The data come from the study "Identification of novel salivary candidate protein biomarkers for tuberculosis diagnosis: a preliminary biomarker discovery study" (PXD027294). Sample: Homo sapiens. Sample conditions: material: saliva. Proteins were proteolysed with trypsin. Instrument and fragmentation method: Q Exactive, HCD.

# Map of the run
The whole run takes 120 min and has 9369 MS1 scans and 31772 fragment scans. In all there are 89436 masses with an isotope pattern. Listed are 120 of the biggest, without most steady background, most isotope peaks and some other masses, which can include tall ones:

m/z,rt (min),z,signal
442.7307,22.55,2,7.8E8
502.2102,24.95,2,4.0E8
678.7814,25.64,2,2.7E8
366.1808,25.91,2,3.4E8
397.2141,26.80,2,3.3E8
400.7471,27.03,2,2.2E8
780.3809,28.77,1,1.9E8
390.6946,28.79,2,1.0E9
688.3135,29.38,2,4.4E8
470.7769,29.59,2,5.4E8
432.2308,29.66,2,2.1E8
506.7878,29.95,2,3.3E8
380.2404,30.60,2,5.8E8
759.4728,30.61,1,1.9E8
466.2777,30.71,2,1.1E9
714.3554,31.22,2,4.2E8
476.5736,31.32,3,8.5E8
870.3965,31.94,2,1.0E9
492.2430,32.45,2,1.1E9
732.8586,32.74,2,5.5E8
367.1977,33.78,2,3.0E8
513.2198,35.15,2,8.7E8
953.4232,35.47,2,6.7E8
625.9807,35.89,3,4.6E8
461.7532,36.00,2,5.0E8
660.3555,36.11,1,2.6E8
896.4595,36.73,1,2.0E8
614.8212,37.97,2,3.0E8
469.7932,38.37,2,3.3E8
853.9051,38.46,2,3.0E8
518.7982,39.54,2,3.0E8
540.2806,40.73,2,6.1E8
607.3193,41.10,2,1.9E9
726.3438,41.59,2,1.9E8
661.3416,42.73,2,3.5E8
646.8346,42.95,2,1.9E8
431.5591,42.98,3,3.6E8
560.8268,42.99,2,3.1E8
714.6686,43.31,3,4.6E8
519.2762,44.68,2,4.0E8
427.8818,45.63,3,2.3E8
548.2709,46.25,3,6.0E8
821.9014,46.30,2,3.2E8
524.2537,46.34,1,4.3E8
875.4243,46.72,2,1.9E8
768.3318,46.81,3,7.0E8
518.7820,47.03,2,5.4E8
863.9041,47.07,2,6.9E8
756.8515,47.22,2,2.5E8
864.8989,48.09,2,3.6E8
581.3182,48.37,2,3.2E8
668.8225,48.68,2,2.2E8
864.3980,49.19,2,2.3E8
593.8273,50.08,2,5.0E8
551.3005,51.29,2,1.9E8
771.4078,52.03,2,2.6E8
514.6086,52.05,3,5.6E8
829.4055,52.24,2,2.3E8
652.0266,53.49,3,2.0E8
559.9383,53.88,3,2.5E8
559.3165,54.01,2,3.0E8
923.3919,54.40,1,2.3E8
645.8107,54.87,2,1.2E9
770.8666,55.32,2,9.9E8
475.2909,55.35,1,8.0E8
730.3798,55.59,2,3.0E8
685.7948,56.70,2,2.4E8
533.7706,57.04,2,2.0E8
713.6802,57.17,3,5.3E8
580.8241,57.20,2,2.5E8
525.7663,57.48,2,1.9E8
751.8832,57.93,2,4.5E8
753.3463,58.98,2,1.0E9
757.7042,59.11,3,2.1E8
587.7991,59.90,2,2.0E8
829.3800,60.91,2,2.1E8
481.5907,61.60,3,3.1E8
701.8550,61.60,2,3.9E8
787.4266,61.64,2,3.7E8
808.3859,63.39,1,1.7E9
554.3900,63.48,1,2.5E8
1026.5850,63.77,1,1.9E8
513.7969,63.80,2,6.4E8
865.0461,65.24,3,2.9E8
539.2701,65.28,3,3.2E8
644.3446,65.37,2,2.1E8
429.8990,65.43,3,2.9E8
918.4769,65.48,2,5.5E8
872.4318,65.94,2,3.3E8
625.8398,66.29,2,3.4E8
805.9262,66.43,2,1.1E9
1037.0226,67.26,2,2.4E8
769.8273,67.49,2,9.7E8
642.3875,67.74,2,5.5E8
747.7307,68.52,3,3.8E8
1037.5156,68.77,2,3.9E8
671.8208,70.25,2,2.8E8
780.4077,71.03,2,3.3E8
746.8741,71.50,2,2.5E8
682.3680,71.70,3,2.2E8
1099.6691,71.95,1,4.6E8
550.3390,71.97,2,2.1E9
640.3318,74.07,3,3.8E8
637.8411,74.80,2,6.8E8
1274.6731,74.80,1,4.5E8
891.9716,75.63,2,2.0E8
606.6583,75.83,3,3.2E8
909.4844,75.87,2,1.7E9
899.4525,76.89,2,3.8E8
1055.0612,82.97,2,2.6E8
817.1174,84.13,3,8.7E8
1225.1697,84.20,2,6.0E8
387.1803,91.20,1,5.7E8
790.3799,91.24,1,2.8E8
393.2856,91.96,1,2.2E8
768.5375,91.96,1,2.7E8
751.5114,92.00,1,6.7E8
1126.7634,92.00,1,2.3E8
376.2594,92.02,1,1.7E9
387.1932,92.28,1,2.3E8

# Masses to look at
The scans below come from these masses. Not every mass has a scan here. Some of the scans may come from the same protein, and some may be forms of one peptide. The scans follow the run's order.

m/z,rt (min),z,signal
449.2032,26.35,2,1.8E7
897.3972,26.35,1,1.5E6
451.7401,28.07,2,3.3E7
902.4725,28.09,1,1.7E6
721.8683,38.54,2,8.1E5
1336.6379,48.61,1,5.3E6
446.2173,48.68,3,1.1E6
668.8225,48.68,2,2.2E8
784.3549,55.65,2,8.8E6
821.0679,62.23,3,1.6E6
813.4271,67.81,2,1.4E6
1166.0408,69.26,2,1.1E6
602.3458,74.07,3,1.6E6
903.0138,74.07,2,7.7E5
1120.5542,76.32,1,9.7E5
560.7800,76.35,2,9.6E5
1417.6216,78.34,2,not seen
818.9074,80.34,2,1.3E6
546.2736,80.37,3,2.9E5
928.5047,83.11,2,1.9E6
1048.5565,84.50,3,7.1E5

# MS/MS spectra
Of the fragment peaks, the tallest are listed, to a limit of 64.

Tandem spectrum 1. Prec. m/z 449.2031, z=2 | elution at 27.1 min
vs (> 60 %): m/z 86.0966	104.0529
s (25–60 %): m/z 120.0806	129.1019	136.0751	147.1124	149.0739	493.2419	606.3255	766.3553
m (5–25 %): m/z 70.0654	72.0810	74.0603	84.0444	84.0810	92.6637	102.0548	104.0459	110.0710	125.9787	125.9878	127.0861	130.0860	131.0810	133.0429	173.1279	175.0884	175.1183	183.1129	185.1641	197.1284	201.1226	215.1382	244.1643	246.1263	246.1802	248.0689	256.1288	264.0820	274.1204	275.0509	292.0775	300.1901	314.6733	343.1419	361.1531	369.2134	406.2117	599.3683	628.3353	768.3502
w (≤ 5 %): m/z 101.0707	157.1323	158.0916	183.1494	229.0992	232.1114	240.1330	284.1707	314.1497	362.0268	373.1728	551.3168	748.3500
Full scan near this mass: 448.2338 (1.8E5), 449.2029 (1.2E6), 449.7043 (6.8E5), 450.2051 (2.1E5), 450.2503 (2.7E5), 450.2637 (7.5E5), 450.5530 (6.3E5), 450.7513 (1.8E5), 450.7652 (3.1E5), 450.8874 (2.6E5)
ID: MC[Carbamidomethyl]LSC[Carbamidomethyl]VK
Certainty: 0.99
Lower-ranked matches: nothing close
From: Interleukin-1 receptor antagonist protein (IL1RN, P18510)
Ions assigned: 147.11 -> y1, 246.18 -> y2, 406.21 -> y3, 493.24 -> y4, 606.33 -> y5, 766.36 -> y6, 292.08 -> b2, 129.10 -> y1-H2O, 130.09 -> y1-NH3, 748.35 -> y6-H2O, 264.08 -> a2, 173.13 -> internal LS-CO, 183.11 -> internal LS-H2O, 201.12 -> internal LS, 246.13 -> internal C[Carbamidomethyl]L-CO, 248.07 -> internal SC[Carbamidomethyl], 274.12 -> internal C[Carbamidomethyl]L, 343.14 -> internal C[Carbamidomethyl]LS-H2O, 361.15 -> internal C[Carbamidomethyl]LS, 72.08 -> imm. V, 84.08 -> imm. K-NH3, 86.10 -> imm. L/I, 104.05 -> imm. M, 133.04 -> imm. C(cam)

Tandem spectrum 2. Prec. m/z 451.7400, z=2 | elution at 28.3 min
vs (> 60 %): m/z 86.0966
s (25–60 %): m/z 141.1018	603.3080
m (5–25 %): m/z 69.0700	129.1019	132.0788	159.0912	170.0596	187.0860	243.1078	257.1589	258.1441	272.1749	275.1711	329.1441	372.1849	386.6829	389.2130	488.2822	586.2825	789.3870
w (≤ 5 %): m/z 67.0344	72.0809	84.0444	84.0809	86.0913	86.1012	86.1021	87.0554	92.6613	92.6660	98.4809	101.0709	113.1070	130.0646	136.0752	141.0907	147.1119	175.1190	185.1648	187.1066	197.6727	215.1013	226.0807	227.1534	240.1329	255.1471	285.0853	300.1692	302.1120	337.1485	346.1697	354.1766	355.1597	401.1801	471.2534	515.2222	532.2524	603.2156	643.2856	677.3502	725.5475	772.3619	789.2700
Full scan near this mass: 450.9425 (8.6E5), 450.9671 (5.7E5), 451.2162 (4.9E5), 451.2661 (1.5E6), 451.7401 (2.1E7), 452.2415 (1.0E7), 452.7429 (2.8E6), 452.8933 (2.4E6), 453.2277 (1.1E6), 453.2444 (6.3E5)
ID: IWDVNQK
Certainty: 0.99
Lower-ranked matches: nothing close
From: Interleukin-1 receptor antagonist protein (IL1RN, P18510)
Ions assigned: 147.11 -> y1, 275.17 -> y2, 389.21 -> y3, 488.28 -> y4, 603.31 -> y5, 789.39 -> y6, 300.17 -> b2, 129.10 -> y1-H2O, 257.16 -> y2-H2O, 258.14 -> y2-NH3, 372.18 -> y3-NH3, 471.25 -> y4-NH3, 586.28 -> y5-NH3, 772.36 -> y6-NH3, 386.68 -> y6-NH3^2+, 272.17 -> a2, 187.11 -> internal DV-CO, 215.10 -> internal DV, 243.11 -> internal NQ, 302.11 -> internal WD, 329.14 -> internal DVN, 401.18 -> internal WDV, 515.22 -> internal WDVN, 72.08 -> imm. V, 84.04 -> imm. Q-NH3, 84.08 -> imm. K-NH3, 86.10 -> imm. L/I, 87.06 -> imm. N, 101.07 -> imm. Q, 159.09 -> imm. W

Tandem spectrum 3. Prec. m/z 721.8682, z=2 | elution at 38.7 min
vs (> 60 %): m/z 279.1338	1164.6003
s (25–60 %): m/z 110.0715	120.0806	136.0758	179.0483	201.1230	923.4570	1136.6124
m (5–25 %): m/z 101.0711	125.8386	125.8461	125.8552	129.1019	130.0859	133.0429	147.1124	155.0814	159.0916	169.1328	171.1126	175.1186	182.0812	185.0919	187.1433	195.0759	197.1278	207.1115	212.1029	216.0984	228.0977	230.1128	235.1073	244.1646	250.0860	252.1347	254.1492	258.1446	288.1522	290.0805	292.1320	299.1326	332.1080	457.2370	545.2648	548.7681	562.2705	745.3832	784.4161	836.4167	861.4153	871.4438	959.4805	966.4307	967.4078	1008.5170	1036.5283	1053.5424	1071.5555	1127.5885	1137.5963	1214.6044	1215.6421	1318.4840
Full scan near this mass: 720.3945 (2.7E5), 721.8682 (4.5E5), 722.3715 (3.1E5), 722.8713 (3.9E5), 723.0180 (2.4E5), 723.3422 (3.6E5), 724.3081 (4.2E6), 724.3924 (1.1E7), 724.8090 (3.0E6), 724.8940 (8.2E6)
ID: IQRPPEDSIQPY
Certainty: 0.90
Lower-ranked matches: nothing close
From: UTP--glucose-1-phosphate uridylyltransferase (UGP2, Q16851)
Ions assigned: 182.08 -> y1, 279.13 -> y2, 923.46 -> b8, 1164.60 -> b10, 1136.61 -> a10, 332.11 -> internal EDS, 101.07 -> imm. Q, 136.08 -> imm. Y

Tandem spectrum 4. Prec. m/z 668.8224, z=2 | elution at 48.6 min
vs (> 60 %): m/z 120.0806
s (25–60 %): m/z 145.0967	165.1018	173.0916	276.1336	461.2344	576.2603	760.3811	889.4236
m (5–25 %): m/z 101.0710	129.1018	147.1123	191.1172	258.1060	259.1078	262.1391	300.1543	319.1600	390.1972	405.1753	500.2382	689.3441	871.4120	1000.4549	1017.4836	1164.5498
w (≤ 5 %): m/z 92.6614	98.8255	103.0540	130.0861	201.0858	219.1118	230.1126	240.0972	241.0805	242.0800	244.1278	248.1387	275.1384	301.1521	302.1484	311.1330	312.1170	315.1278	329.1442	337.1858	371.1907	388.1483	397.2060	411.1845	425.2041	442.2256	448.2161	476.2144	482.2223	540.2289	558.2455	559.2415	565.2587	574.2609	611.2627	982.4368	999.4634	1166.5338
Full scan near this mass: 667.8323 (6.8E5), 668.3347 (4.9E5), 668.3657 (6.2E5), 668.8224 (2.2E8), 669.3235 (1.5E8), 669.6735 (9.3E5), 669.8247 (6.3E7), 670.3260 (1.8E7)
ID: TAFQEALDAAGDK
Certainty: 0.99
Lower-ranked matches: nothing close
From: Thioredoxin (TXN, P10599)
Ions assigned: 147.11 -> y1, 262.14 -> y2, 319.16 -> y3, 390.20 -> y4, 461.23 -> y5, 576.26 -> y6, 689.34 -> y7, 760.38 -> y8, 889.42 -> y9, 1017.48 -> y10, 1164.55 -> y11, 173.09 -> b2, 448.22 -> b4, 129.10 -> y1-H2O, 130.09 -> y1-NH3, 244.13 -> y2-H2O, 301.15 -> y3-H2O, 558.25 -> y6-H2O, 871.41 -> y9-H2O, 999.46 -> y10-H2O, 500.24 -> y10-H2O^2+, 574.26 -> y11-NH3^2+, 302.15 -> b3-H2O, 145.10 -> a2, 191.12 -> internal AF-CO, 201.09 -> internal EA, 219.11 -> internal AF, 230.11 -> internal QE-CO, 240.10 -> internal QE-H2O, 248.14 -> internal FQ-CO, 258.11 -> internal QE, 276.13 -> internal FQ, 300.15 -> internal ALD, 311.13 -> internal QEA-H2O, 315.13 -> internal DAAG, 329.14 -> internal QEA, 371.19 -> internal ALDA, 405.18 -> internal FQE, 442.23 -> internal QEAL, 476.21 -> internal AFQE, 101.07 -> imm. Q, 120.08 -> imm. F

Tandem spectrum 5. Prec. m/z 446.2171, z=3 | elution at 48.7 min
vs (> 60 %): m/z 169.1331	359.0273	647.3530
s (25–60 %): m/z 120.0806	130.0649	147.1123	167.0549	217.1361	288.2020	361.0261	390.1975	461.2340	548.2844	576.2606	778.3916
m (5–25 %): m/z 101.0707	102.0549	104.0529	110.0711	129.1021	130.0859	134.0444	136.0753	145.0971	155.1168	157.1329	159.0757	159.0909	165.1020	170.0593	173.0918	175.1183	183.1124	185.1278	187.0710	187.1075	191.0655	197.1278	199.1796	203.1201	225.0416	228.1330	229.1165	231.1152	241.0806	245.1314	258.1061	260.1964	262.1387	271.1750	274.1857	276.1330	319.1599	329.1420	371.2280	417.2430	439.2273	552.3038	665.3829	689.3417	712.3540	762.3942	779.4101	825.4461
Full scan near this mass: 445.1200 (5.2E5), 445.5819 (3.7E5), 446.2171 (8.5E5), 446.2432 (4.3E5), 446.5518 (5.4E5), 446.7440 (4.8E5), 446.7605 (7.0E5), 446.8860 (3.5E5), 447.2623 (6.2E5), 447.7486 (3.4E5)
The same neutral mass as scan 4, in a different charge state and at about the same time. Shared peaks include that scan's b2, y1, y2, y3, y4, y5, y6 and y7.
ID: TAFQEALDAAGDK
Certainty: 0.99
Lower-ranked matches: nothing close
From: Thioredoxin (TXN, P10599)
Ions assigned: 147.11 -> y1, 262.14 -> y2, 319.16 -> y3, 390.20 -> y4, 461.23 -> y5, 576.26 -> y6, 689.34 -> y7, 173.09 -> b2, 129.10 -> y1-H2O, 130.09 -> y1-NH3, 145.10 -> a2, 258.11 -> internal DAA, 329.14 -> internal QEA, 101.07 -> imm. Q, 102.05 -> imm. E, 120.08 -> imm. F
Looks chimeric with: LMVMEIR, charge 2, m/z 446.24; its peaks: 175.12 -> y1, 245.13 -> b2, 288.20 -> y2, 417.24 -> y3, 548.28 -> y4, 647.35 -> y5, 778.39 -> y6

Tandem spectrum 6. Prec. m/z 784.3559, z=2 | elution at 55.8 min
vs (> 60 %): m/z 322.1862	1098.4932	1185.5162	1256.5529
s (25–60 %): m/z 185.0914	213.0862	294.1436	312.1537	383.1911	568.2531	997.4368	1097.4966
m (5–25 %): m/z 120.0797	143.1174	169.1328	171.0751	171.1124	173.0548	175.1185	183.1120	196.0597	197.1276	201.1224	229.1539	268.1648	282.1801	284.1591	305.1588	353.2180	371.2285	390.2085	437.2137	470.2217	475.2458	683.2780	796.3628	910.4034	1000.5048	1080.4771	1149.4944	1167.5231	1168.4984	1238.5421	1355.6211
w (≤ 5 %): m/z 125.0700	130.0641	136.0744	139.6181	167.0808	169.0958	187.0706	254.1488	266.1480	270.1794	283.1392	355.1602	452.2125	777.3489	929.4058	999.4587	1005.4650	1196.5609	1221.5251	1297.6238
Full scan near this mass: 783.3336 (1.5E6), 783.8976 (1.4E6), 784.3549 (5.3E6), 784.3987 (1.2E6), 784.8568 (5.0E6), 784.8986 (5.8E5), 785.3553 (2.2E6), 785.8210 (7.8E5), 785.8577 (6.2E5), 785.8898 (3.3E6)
ID: DPVASTSNLDMDFR
Certainty: 0.99
Lower-ranked matches: nothing close
From: Phospholipid transfer protein (PLTP, P55058)
Ions assigned: 175.12 -> y1, 322.19 -> y2, 437.21 -> y3, 568.25 -> y4, 683.28 -> y5, 796.36 -> y6, 910.40 -> y7, 997.44 -> y8, 1098.49 -> y9, 1185.52 -> y10, 1256.55 -> y11, 1355.62 -> y12, 213.09 -> b2, 312.15 -> b3, 383.19 -> b4, 470.22 -> b5, 305.16 -> y2-NH3, 1080.48 -> y9-H2O, 1168.50 -> y10-NH3, 1238.54 -> y11-H2O, 294.14 -> b3-H2O, 452.21 -> b5-H2O, 185.09 -> a2, 284.16 -> a3, 143.12 -> internal VA-CO, 169.13 -> internal PV-CO, 171.11 -> internal VA, 197.13 -> internal PV, 268.16 -> internal PVA, 120.08 -> imm. F

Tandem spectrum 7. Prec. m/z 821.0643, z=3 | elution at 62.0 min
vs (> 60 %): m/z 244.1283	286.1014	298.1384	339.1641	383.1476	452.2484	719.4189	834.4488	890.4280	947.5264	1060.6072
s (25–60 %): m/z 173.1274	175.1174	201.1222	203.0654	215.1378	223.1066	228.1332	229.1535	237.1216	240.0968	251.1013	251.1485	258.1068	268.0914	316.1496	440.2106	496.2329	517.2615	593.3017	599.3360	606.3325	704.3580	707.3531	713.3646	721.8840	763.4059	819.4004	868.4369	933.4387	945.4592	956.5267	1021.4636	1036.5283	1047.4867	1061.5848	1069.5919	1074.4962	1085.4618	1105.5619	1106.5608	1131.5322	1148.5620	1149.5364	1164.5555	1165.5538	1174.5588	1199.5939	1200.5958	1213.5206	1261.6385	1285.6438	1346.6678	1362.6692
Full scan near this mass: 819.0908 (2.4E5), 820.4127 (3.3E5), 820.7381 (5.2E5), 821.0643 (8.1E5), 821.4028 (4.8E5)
ID: EEKGAEPETGSAVSAAQC[Carbamidomethyl]QVGPTR via the M+2 peak
Certainty: 0.45
Lower-ranked matches: nothing close
From: Translation initiation factor eIF2B subunit delta (EIF2B4, Q9UI10), if the peptide is right
Ions assigned: 175.12 -> y1, 945.46 -> y8, 1174.56 -> y11, 1165.55 -> y23^2+, 707.35 -> y14-H2O^2+

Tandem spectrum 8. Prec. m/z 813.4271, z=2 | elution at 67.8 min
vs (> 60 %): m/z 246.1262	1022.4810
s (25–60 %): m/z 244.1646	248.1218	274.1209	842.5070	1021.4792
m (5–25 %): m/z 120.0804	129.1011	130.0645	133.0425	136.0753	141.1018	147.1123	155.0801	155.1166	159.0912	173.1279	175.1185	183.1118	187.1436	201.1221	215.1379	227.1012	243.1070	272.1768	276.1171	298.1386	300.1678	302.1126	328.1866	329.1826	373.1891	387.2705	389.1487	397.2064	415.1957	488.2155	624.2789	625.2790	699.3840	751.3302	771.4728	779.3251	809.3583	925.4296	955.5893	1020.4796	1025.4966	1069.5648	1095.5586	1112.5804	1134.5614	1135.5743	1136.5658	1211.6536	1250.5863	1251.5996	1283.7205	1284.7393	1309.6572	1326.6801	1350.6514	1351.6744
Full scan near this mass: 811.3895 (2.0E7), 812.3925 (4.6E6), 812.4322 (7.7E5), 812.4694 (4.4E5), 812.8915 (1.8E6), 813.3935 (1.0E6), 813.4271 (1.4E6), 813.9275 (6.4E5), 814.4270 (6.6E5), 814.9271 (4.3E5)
ID: IWDVNQK[Carbamyl]TFYLR
Certainty: 0.40
Lower-ranked matches: nothing close
From: Interleukin-1 receptor antagonist protein (IL1RN, P18510), if the peptide is right
Ions assigned: 175.12 -> y1, 699.38 -> y5, 1112.58 -> y8, 1211.65 -> y9, 1326.68 -> y10, 300.17 -> b2, 415.20 -> b3, 1095.56 -> y8-NH3, 1309.66 -> y10-NH3, 272.18 -> a2, 120.08 -> imm. F, 136.08 -> imm. Y, 159.09 -> imm. W

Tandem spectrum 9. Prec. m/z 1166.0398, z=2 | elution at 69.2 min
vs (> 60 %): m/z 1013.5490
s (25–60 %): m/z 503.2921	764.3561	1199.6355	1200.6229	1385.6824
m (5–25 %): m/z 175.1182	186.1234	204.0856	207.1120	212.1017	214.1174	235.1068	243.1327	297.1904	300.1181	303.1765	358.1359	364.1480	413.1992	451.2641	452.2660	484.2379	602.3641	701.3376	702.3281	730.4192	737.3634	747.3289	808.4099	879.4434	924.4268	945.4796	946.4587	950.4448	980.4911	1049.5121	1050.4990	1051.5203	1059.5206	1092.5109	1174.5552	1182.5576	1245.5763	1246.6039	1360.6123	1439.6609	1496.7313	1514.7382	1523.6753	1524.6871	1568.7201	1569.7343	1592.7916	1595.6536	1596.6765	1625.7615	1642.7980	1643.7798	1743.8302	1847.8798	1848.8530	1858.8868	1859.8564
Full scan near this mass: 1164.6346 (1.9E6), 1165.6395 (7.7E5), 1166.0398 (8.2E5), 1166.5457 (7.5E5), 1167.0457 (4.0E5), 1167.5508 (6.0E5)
ID: MVGGQDTQEGEWPWQVSIQR
Certainty: 0.99
Lower-ranked matches: nothing close
From: Serine protease 27 (PRSS27, Q9BQR3)
Ions assigned: 175.12 -> y1, 303.18 -> y2, 503.29 -> y4, 602.36 -> y5, 730.42 -> y6, 1013.55 -> y8, 1199.64 -> y9, 1385.68 -> y11, 1514.74 -> y12, 1642.80 -> y13, 1743.83 -> y14, 1858.89 -> y15, 1496.73 -> y12-H2O, 1625.76 -> y13-NH3, 214.12 -> internal VGG, 358.14 -> internal GGQD

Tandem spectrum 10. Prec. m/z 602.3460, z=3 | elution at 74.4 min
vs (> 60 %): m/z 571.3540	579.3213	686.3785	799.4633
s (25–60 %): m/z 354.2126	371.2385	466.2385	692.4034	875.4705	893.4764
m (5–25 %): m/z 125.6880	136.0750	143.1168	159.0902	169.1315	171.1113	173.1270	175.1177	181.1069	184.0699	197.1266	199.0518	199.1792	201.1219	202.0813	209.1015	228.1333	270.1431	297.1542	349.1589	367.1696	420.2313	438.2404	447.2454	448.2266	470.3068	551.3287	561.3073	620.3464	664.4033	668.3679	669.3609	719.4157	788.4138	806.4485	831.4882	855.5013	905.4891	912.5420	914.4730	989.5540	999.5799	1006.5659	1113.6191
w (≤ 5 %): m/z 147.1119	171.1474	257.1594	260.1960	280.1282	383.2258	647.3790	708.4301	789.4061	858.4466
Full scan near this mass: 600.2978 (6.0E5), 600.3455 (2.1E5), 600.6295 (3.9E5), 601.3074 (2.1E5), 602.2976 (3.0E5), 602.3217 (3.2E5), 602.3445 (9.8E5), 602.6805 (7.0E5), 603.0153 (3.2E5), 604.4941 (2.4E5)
ID: HAGTVLLNSLLDTVPVR
Certainty: 0.99
Lower-ranked matches: nothing close
From: Phospholipid transfer protein (PLTP, P55058)
Ions assigned: 175.12 -> y1, 371.24 -> y3, 470.31 -> y4, 571.35 -> y5, 686.38 -> y6, 799.46 -> y7, 912.54 -> y8, 999.58 -> y9, 1113.62 -> y10, 209.10 -> b2, 367.17 -> b4, 466.24 -> b5, 579.32 -> b6, 692.40 -> b7, 806.45 -> b8, 893.48 -> b9, 447.25 -> b9^2+, 1006.57 -> b10, 668.37 -> b13^2+, 257.16 -> y2-NH3, 354.21 -> y3-NH3, 669.36 -> y6-NH3, 349.16 -> b4-H2O, 448.23 -> b5-H2O, 561.31 -> b6-H2O, 875.47 -> b9-H2O, 438.24 -> b9-H2O^2+, 181.11 -> a2, 551.33 -> a6, 169.13 -> internal VP-CO, 173.13 -> internal TV-CO, 184.07 -> internal NS-H2O, 197.13 -> internal VP, 201.12 -> internal TV, 202.08 -> internal NS, 228.13 -> internal LN

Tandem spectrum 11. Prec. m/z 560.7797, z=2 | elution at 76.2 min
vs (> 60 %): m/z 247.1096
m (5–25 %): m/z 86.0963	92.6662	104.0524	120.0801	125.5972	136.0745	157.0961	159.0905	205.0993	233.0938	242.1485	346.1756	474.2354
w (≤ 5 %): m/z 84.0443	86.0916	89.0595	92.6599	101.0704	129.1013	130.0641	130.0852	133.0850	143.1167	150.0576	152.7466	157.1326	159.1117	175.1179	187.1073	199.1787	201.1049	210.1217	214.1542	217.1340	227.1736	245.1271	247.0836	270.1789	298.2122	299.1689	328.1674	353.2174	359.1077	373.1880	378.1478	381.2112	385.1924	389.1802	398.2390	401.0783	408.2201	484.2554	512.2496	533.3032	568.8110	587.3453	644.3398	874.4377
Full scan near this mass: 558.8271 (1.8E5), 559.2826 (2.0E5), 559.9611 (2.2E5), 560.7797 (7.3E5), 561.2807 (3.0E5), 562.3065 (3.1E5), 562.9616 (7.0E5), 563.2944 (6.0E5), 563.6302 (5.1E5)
ID: TMLQIGVMPM
Certainty: 0.99
Lower-ranked matches: nothing close
From: Phospholipid transfer protein (PLTP, P55058)
Ions assigned: 150.06 -> y1, 247.11 -> y2, 378.15 -> y3, 233.09 -> b2, 346.18 -> b3, 474.24 -> b4, 644.34 -> b6, 328.17 -> b3-H2O, 205.10 -> a2, 129.10 -> internal GV-CO, 157.10 -> internal GV, 214.15 -> internal LQ-CO, 242.15 -> internal LQ, 270.18 -> internal IGV, 299.17 -> internal QIG, 373.19 -> internal MLQ, 398.24 -> internal QIGV, 84.04 -> imm. Q-NH3, 86.10 -> imm. L/I, 101.07 -> imm. Q, 104.05 -> imm. M

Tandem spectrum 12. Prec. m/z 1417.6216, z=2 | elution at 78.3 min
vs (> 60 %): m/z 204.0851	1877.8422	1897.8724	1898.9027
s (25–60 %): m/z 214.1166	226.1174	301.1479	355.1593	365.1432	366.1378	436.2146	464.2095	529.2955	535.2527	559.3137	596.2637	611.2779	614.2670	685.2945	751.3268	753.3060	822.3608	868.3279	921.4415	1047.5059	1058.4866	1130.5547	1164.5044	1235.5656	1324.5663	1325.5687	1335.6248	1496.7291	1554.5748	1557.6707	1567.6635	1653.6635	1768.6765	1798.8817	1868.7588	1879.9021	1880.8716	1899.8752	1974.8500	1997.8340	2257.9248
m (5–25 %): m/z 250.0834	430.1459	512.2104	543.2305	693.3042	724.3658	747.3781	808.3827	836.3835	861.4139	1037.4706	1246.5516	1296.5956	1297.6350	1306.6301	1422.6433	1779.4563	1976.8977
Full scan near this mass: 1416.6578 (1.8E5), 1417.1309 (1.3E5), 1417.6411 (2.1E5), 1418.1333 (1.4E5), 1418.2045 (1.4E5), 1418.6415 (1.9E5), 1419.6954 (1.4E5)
ID: YSNVIFLEVDVDDC[Carbamidomethyl]QDVASEC[Carbamidomethyl]EVK via the M+1 peak
Certainty: 0.30
Lower-ranked matches: nothing close
From: Thioredoxin (TXN, P10599), if the peptide is right
Ions assigned: 535.25 -> y4, 751.33 -> y6, 822.36 -> y7, 921.44 -> y8, 1164.50 -> y10, 1324.57 -> y11, 1554.57 -> y13, 1653.66 -> y14, 1768.68 -> y15, 1335.62 -> y23^2+, 365.14 -> b3, 464.21 -> b4, 724.37 -> b6, 436.21 -> a4, 301.15 -> internal SNV, 1325.57 -> y11 isotope

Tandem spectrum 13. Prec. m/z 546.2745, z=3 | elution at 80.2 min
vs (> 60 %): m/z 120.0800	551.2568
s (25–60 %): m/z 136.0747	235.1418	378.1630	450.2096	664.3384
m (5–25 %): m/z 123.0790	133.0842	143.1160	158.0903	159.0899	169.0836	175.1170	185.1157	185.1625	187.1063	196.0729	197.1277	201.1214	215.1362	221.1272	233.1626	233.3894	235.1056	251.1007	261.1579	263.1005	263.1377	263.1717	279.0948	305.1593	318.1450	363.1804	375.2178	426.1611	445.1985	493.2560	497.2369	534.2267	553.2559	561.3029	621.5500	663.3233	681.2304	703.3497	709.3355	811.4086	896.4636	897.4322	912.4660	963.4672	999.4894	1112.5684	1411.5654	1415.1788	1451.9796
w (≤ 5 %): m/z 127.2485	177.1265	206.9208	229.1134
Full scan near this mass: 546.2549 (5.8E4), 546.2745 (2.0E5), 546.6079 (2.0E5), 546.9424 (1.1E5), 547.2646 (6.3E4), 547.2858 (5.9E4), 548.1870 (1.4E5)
ID: VYDFLSTFITSGMR
Certainty: 0.99
Lower-ranked matches: nothing close
From: Phospholipid transfer protein (PLTP, P55058)
Ions assigned: 175.12 -> y1, 363.18 -> y3, 450.21 -> y4, 551.26 -> y5, 664.34 -> y6, 811.41 -> y7, 999.49 -> y9, 1112.57 -> y10, 263.14 -> b2, 378.16 -> b3, 158.09 -> y1-NH3, 534.23 -> y5-NH3, 235.14 -> a2, 197.13 -> internal IT-H2O, 201.12 -> internal LS, 215.14 -> internal IT, 233.16 -> internal FL-CO, 235.11 -> internal DF-CO, 251.10 -> internal YD-CO, 261.16 -> internal FL, 263.10 -> internal DF, 279.09 -> internal YD, 426.16 -> internal YDF, 120.08 -> imm. F, 136.07 -> imm. Y

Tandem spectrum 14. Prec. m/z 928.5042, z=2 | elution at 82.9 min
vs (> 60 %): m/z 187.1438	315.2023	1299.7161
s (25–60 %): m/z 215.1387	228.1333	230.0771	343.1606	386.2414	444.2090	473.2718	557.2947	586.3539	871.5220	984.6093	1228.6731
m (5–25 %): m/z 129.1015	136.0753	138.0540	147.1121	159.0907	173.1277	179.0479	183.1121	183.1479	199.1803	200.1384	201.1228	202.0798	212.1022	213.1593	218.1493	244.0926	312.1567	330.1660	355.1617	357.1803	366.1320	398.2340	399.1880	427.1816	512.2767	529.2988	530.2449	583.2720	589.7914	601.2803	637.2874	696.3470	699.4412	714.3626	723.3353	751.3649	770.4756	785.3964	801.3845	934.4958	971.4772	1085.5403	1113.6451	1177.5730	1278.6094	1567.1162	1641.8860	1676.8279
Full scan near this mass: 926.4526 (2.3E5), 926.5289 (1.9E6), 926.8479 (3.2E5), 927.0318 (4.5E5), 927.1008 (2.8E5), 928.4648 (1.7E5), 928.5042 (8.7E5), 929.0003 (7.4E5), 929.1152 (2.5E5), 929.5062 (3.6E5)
ID: TLDNLADELTAILSAPAK
Certainty: 0.99
Lower-ranked matches: nothing close
From: Guanylate-binding protein 6 (GBP6, Q6ZN66)
Ions assigned: 147.11 -> y1, 218.15 -> y2, 315.20 -> y3, 386.24 -> y4, 473.27 -> y5, 586.35 -> y6, 699.44 -> y7, 770.48 -> y8, 871.52 -> y9, 984.61 -> y10, 1113.65 -> y11, 1228.67 -> y12, 1299.72 -> y13, 1641.89 -> y16, 215.14 -> b2, 330.17 -> b3, 444.21 -> b4, 557.29 -> b5, 129.10 -> y1-H2O, 200.14 -> y2-H2O, 201.12 -> y2-NH3, 312.16 -> b3-H2O, 427.18 -> b4-NH3, 187.14 -> a2, 529.30 -> a5, 228.13 -> internal NL, 230.08 -> internal DN, 343.16 -> internal LDN

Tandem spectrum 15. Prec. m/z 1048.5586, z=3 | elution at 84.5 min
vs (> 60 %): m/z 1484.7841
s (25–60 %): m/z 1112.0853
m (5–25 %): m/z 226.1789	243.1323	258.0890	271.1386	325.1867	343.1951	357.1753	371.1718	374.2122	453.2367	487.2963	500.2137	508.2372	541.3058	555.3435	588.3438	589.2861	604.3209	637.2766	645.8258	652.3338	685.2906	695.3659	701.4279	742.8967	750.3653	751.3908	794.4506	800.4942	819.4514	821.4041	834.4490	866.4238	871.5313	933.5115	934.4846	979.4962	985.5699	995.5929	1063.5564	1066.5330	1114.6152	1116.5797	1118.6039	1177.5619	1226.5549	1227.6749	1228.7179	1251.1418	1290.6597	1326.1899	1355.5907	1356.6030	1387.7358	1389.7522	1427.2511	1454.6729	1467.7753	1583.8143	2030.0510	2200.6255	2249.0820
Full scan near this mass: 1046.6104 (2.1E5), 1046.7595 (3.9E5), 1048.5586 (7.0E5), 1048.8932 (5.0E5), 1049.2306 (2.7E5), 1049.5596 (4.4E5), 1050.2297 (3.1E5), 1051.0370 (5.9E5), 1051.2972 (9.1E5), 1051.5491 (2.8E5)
ID: LGTLAVTYVEAINSGAVPC[Carbamidomethyl]LENAVITLAQR
Certainty: 0.85
Lower-ranked matches: nothing close
From: Guanylate-binding protein 6 (GBP6, Q6ZN66)
Ions assigned: 374.21 -> y3, 487.30 -> y4, 588.34 -> y5, 701.43 -> y6, 800.49 -> y7, 871.53 -> y8, 985.57 -> y9, 1114.62 -> y10, 1387.74 -> y12, 1484.78 -> y13, 742.90 -> y13^2+, 555.34 -> b6, 819.45 -> b8, 1118.60 -> b11, 2030.05 -> b20, 325.19 -> internal GAVP, 343.20 -> internal GTLA, 357.18 -> internal LEN, 371.17 -> internal PC[Carbamidomethyl]L, 500.21 -> internal PC[Carbamidomethyl]LE, 685.29 -> internal PC[Carbamidomethyl]LENA

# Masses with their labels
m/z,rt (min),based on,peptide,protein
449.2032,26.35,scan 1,MC[Carbamidomethyl]LSC[Carbamidomethyl]VK,IL1RN
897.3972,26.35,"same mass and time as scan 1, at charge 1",MC[Carbamidomethyl]LSC[Carbamidomethyl]VK,IL1RN
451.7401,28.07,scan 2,IWDVNQK,IL1RN
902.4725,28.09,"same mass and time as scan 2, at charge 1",IWDVNQK,IL1RN
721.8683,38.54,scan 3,IQRPPEDSIQPY,UGP2
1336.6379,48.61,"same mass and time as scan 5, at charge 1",TAFQEALDAAGDK,TXN
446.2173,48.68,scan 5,TAFQEALDAAGDK,TXN
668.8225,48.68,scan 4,TAFQEALDAAGDK,TXN
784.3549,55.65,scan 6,DPVASTSNLDMDFR,PLTP
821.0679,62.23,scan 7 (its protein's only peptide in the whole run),EEKGAEPETGSAVSAAQC[Carbamidomethyl]QVGPTR via the M+2 peak (only a guess),"EIF2B4, if the peptide is right (rests on one peptide)"
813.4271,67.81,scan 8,IWDVNQK[Carbamyl]TFYLR (only a guess),"IL1RN, if the peptide is right"
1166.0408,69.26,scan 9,MVGGQDTQEGEWPWQVSIQR,PRSS27
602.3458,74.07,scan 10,HAGTVLLNSLLDTVPVR,PLTP
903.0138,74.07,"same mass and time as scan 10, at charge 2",HAGTVLLNSLLDTVPVR,PLTP
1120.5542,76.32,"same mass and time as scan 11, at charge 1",TMLQIGVMPM,PLTP
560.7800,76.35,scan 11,TMLQIGVMPM,PLTP
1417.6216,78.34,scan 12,YSNVIFLEVDVDDC[Carbamidomethyl]QDVASEC[Carbamidomethyl]EVK via the M+1 peak (only a guess),"TXN, if the peptide is right"
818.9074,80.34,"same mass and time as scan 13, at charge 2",VYDFLSTFITSGMR,PLTP
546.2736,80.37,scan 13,VYDFLSTFITSGMR,PLTP
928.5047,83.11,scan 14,TLDNLADELTAILSAPAK,GBP6
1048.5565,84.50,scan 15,LGTLAVTYVEAINSGAVPC[Carbamidomethyl]LENAVITLAQR,GBP6

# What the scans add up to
- Scans 1 and 2: 2 peptides of Interleukin-1 receptor antagonist protein (IL1RN, P18510). These scans cover residues 40-46 and 90-96 of its 177 residues. Scan 8 may belong here too.
- Scans 6, 10, 11 and 13: 4 peptides of Phospholipid transfer protein (PLTP, P55058). These scans cover residues 164-177, 190-206, 222-235 and 416-425 of its 493 residues.
- Scans 14 and 15: 2 peptides of Guanylate-binding protein 6 (GBP6, Q6ZN66). These scans cover residues 292-321 and 596-613 of its 633 residues.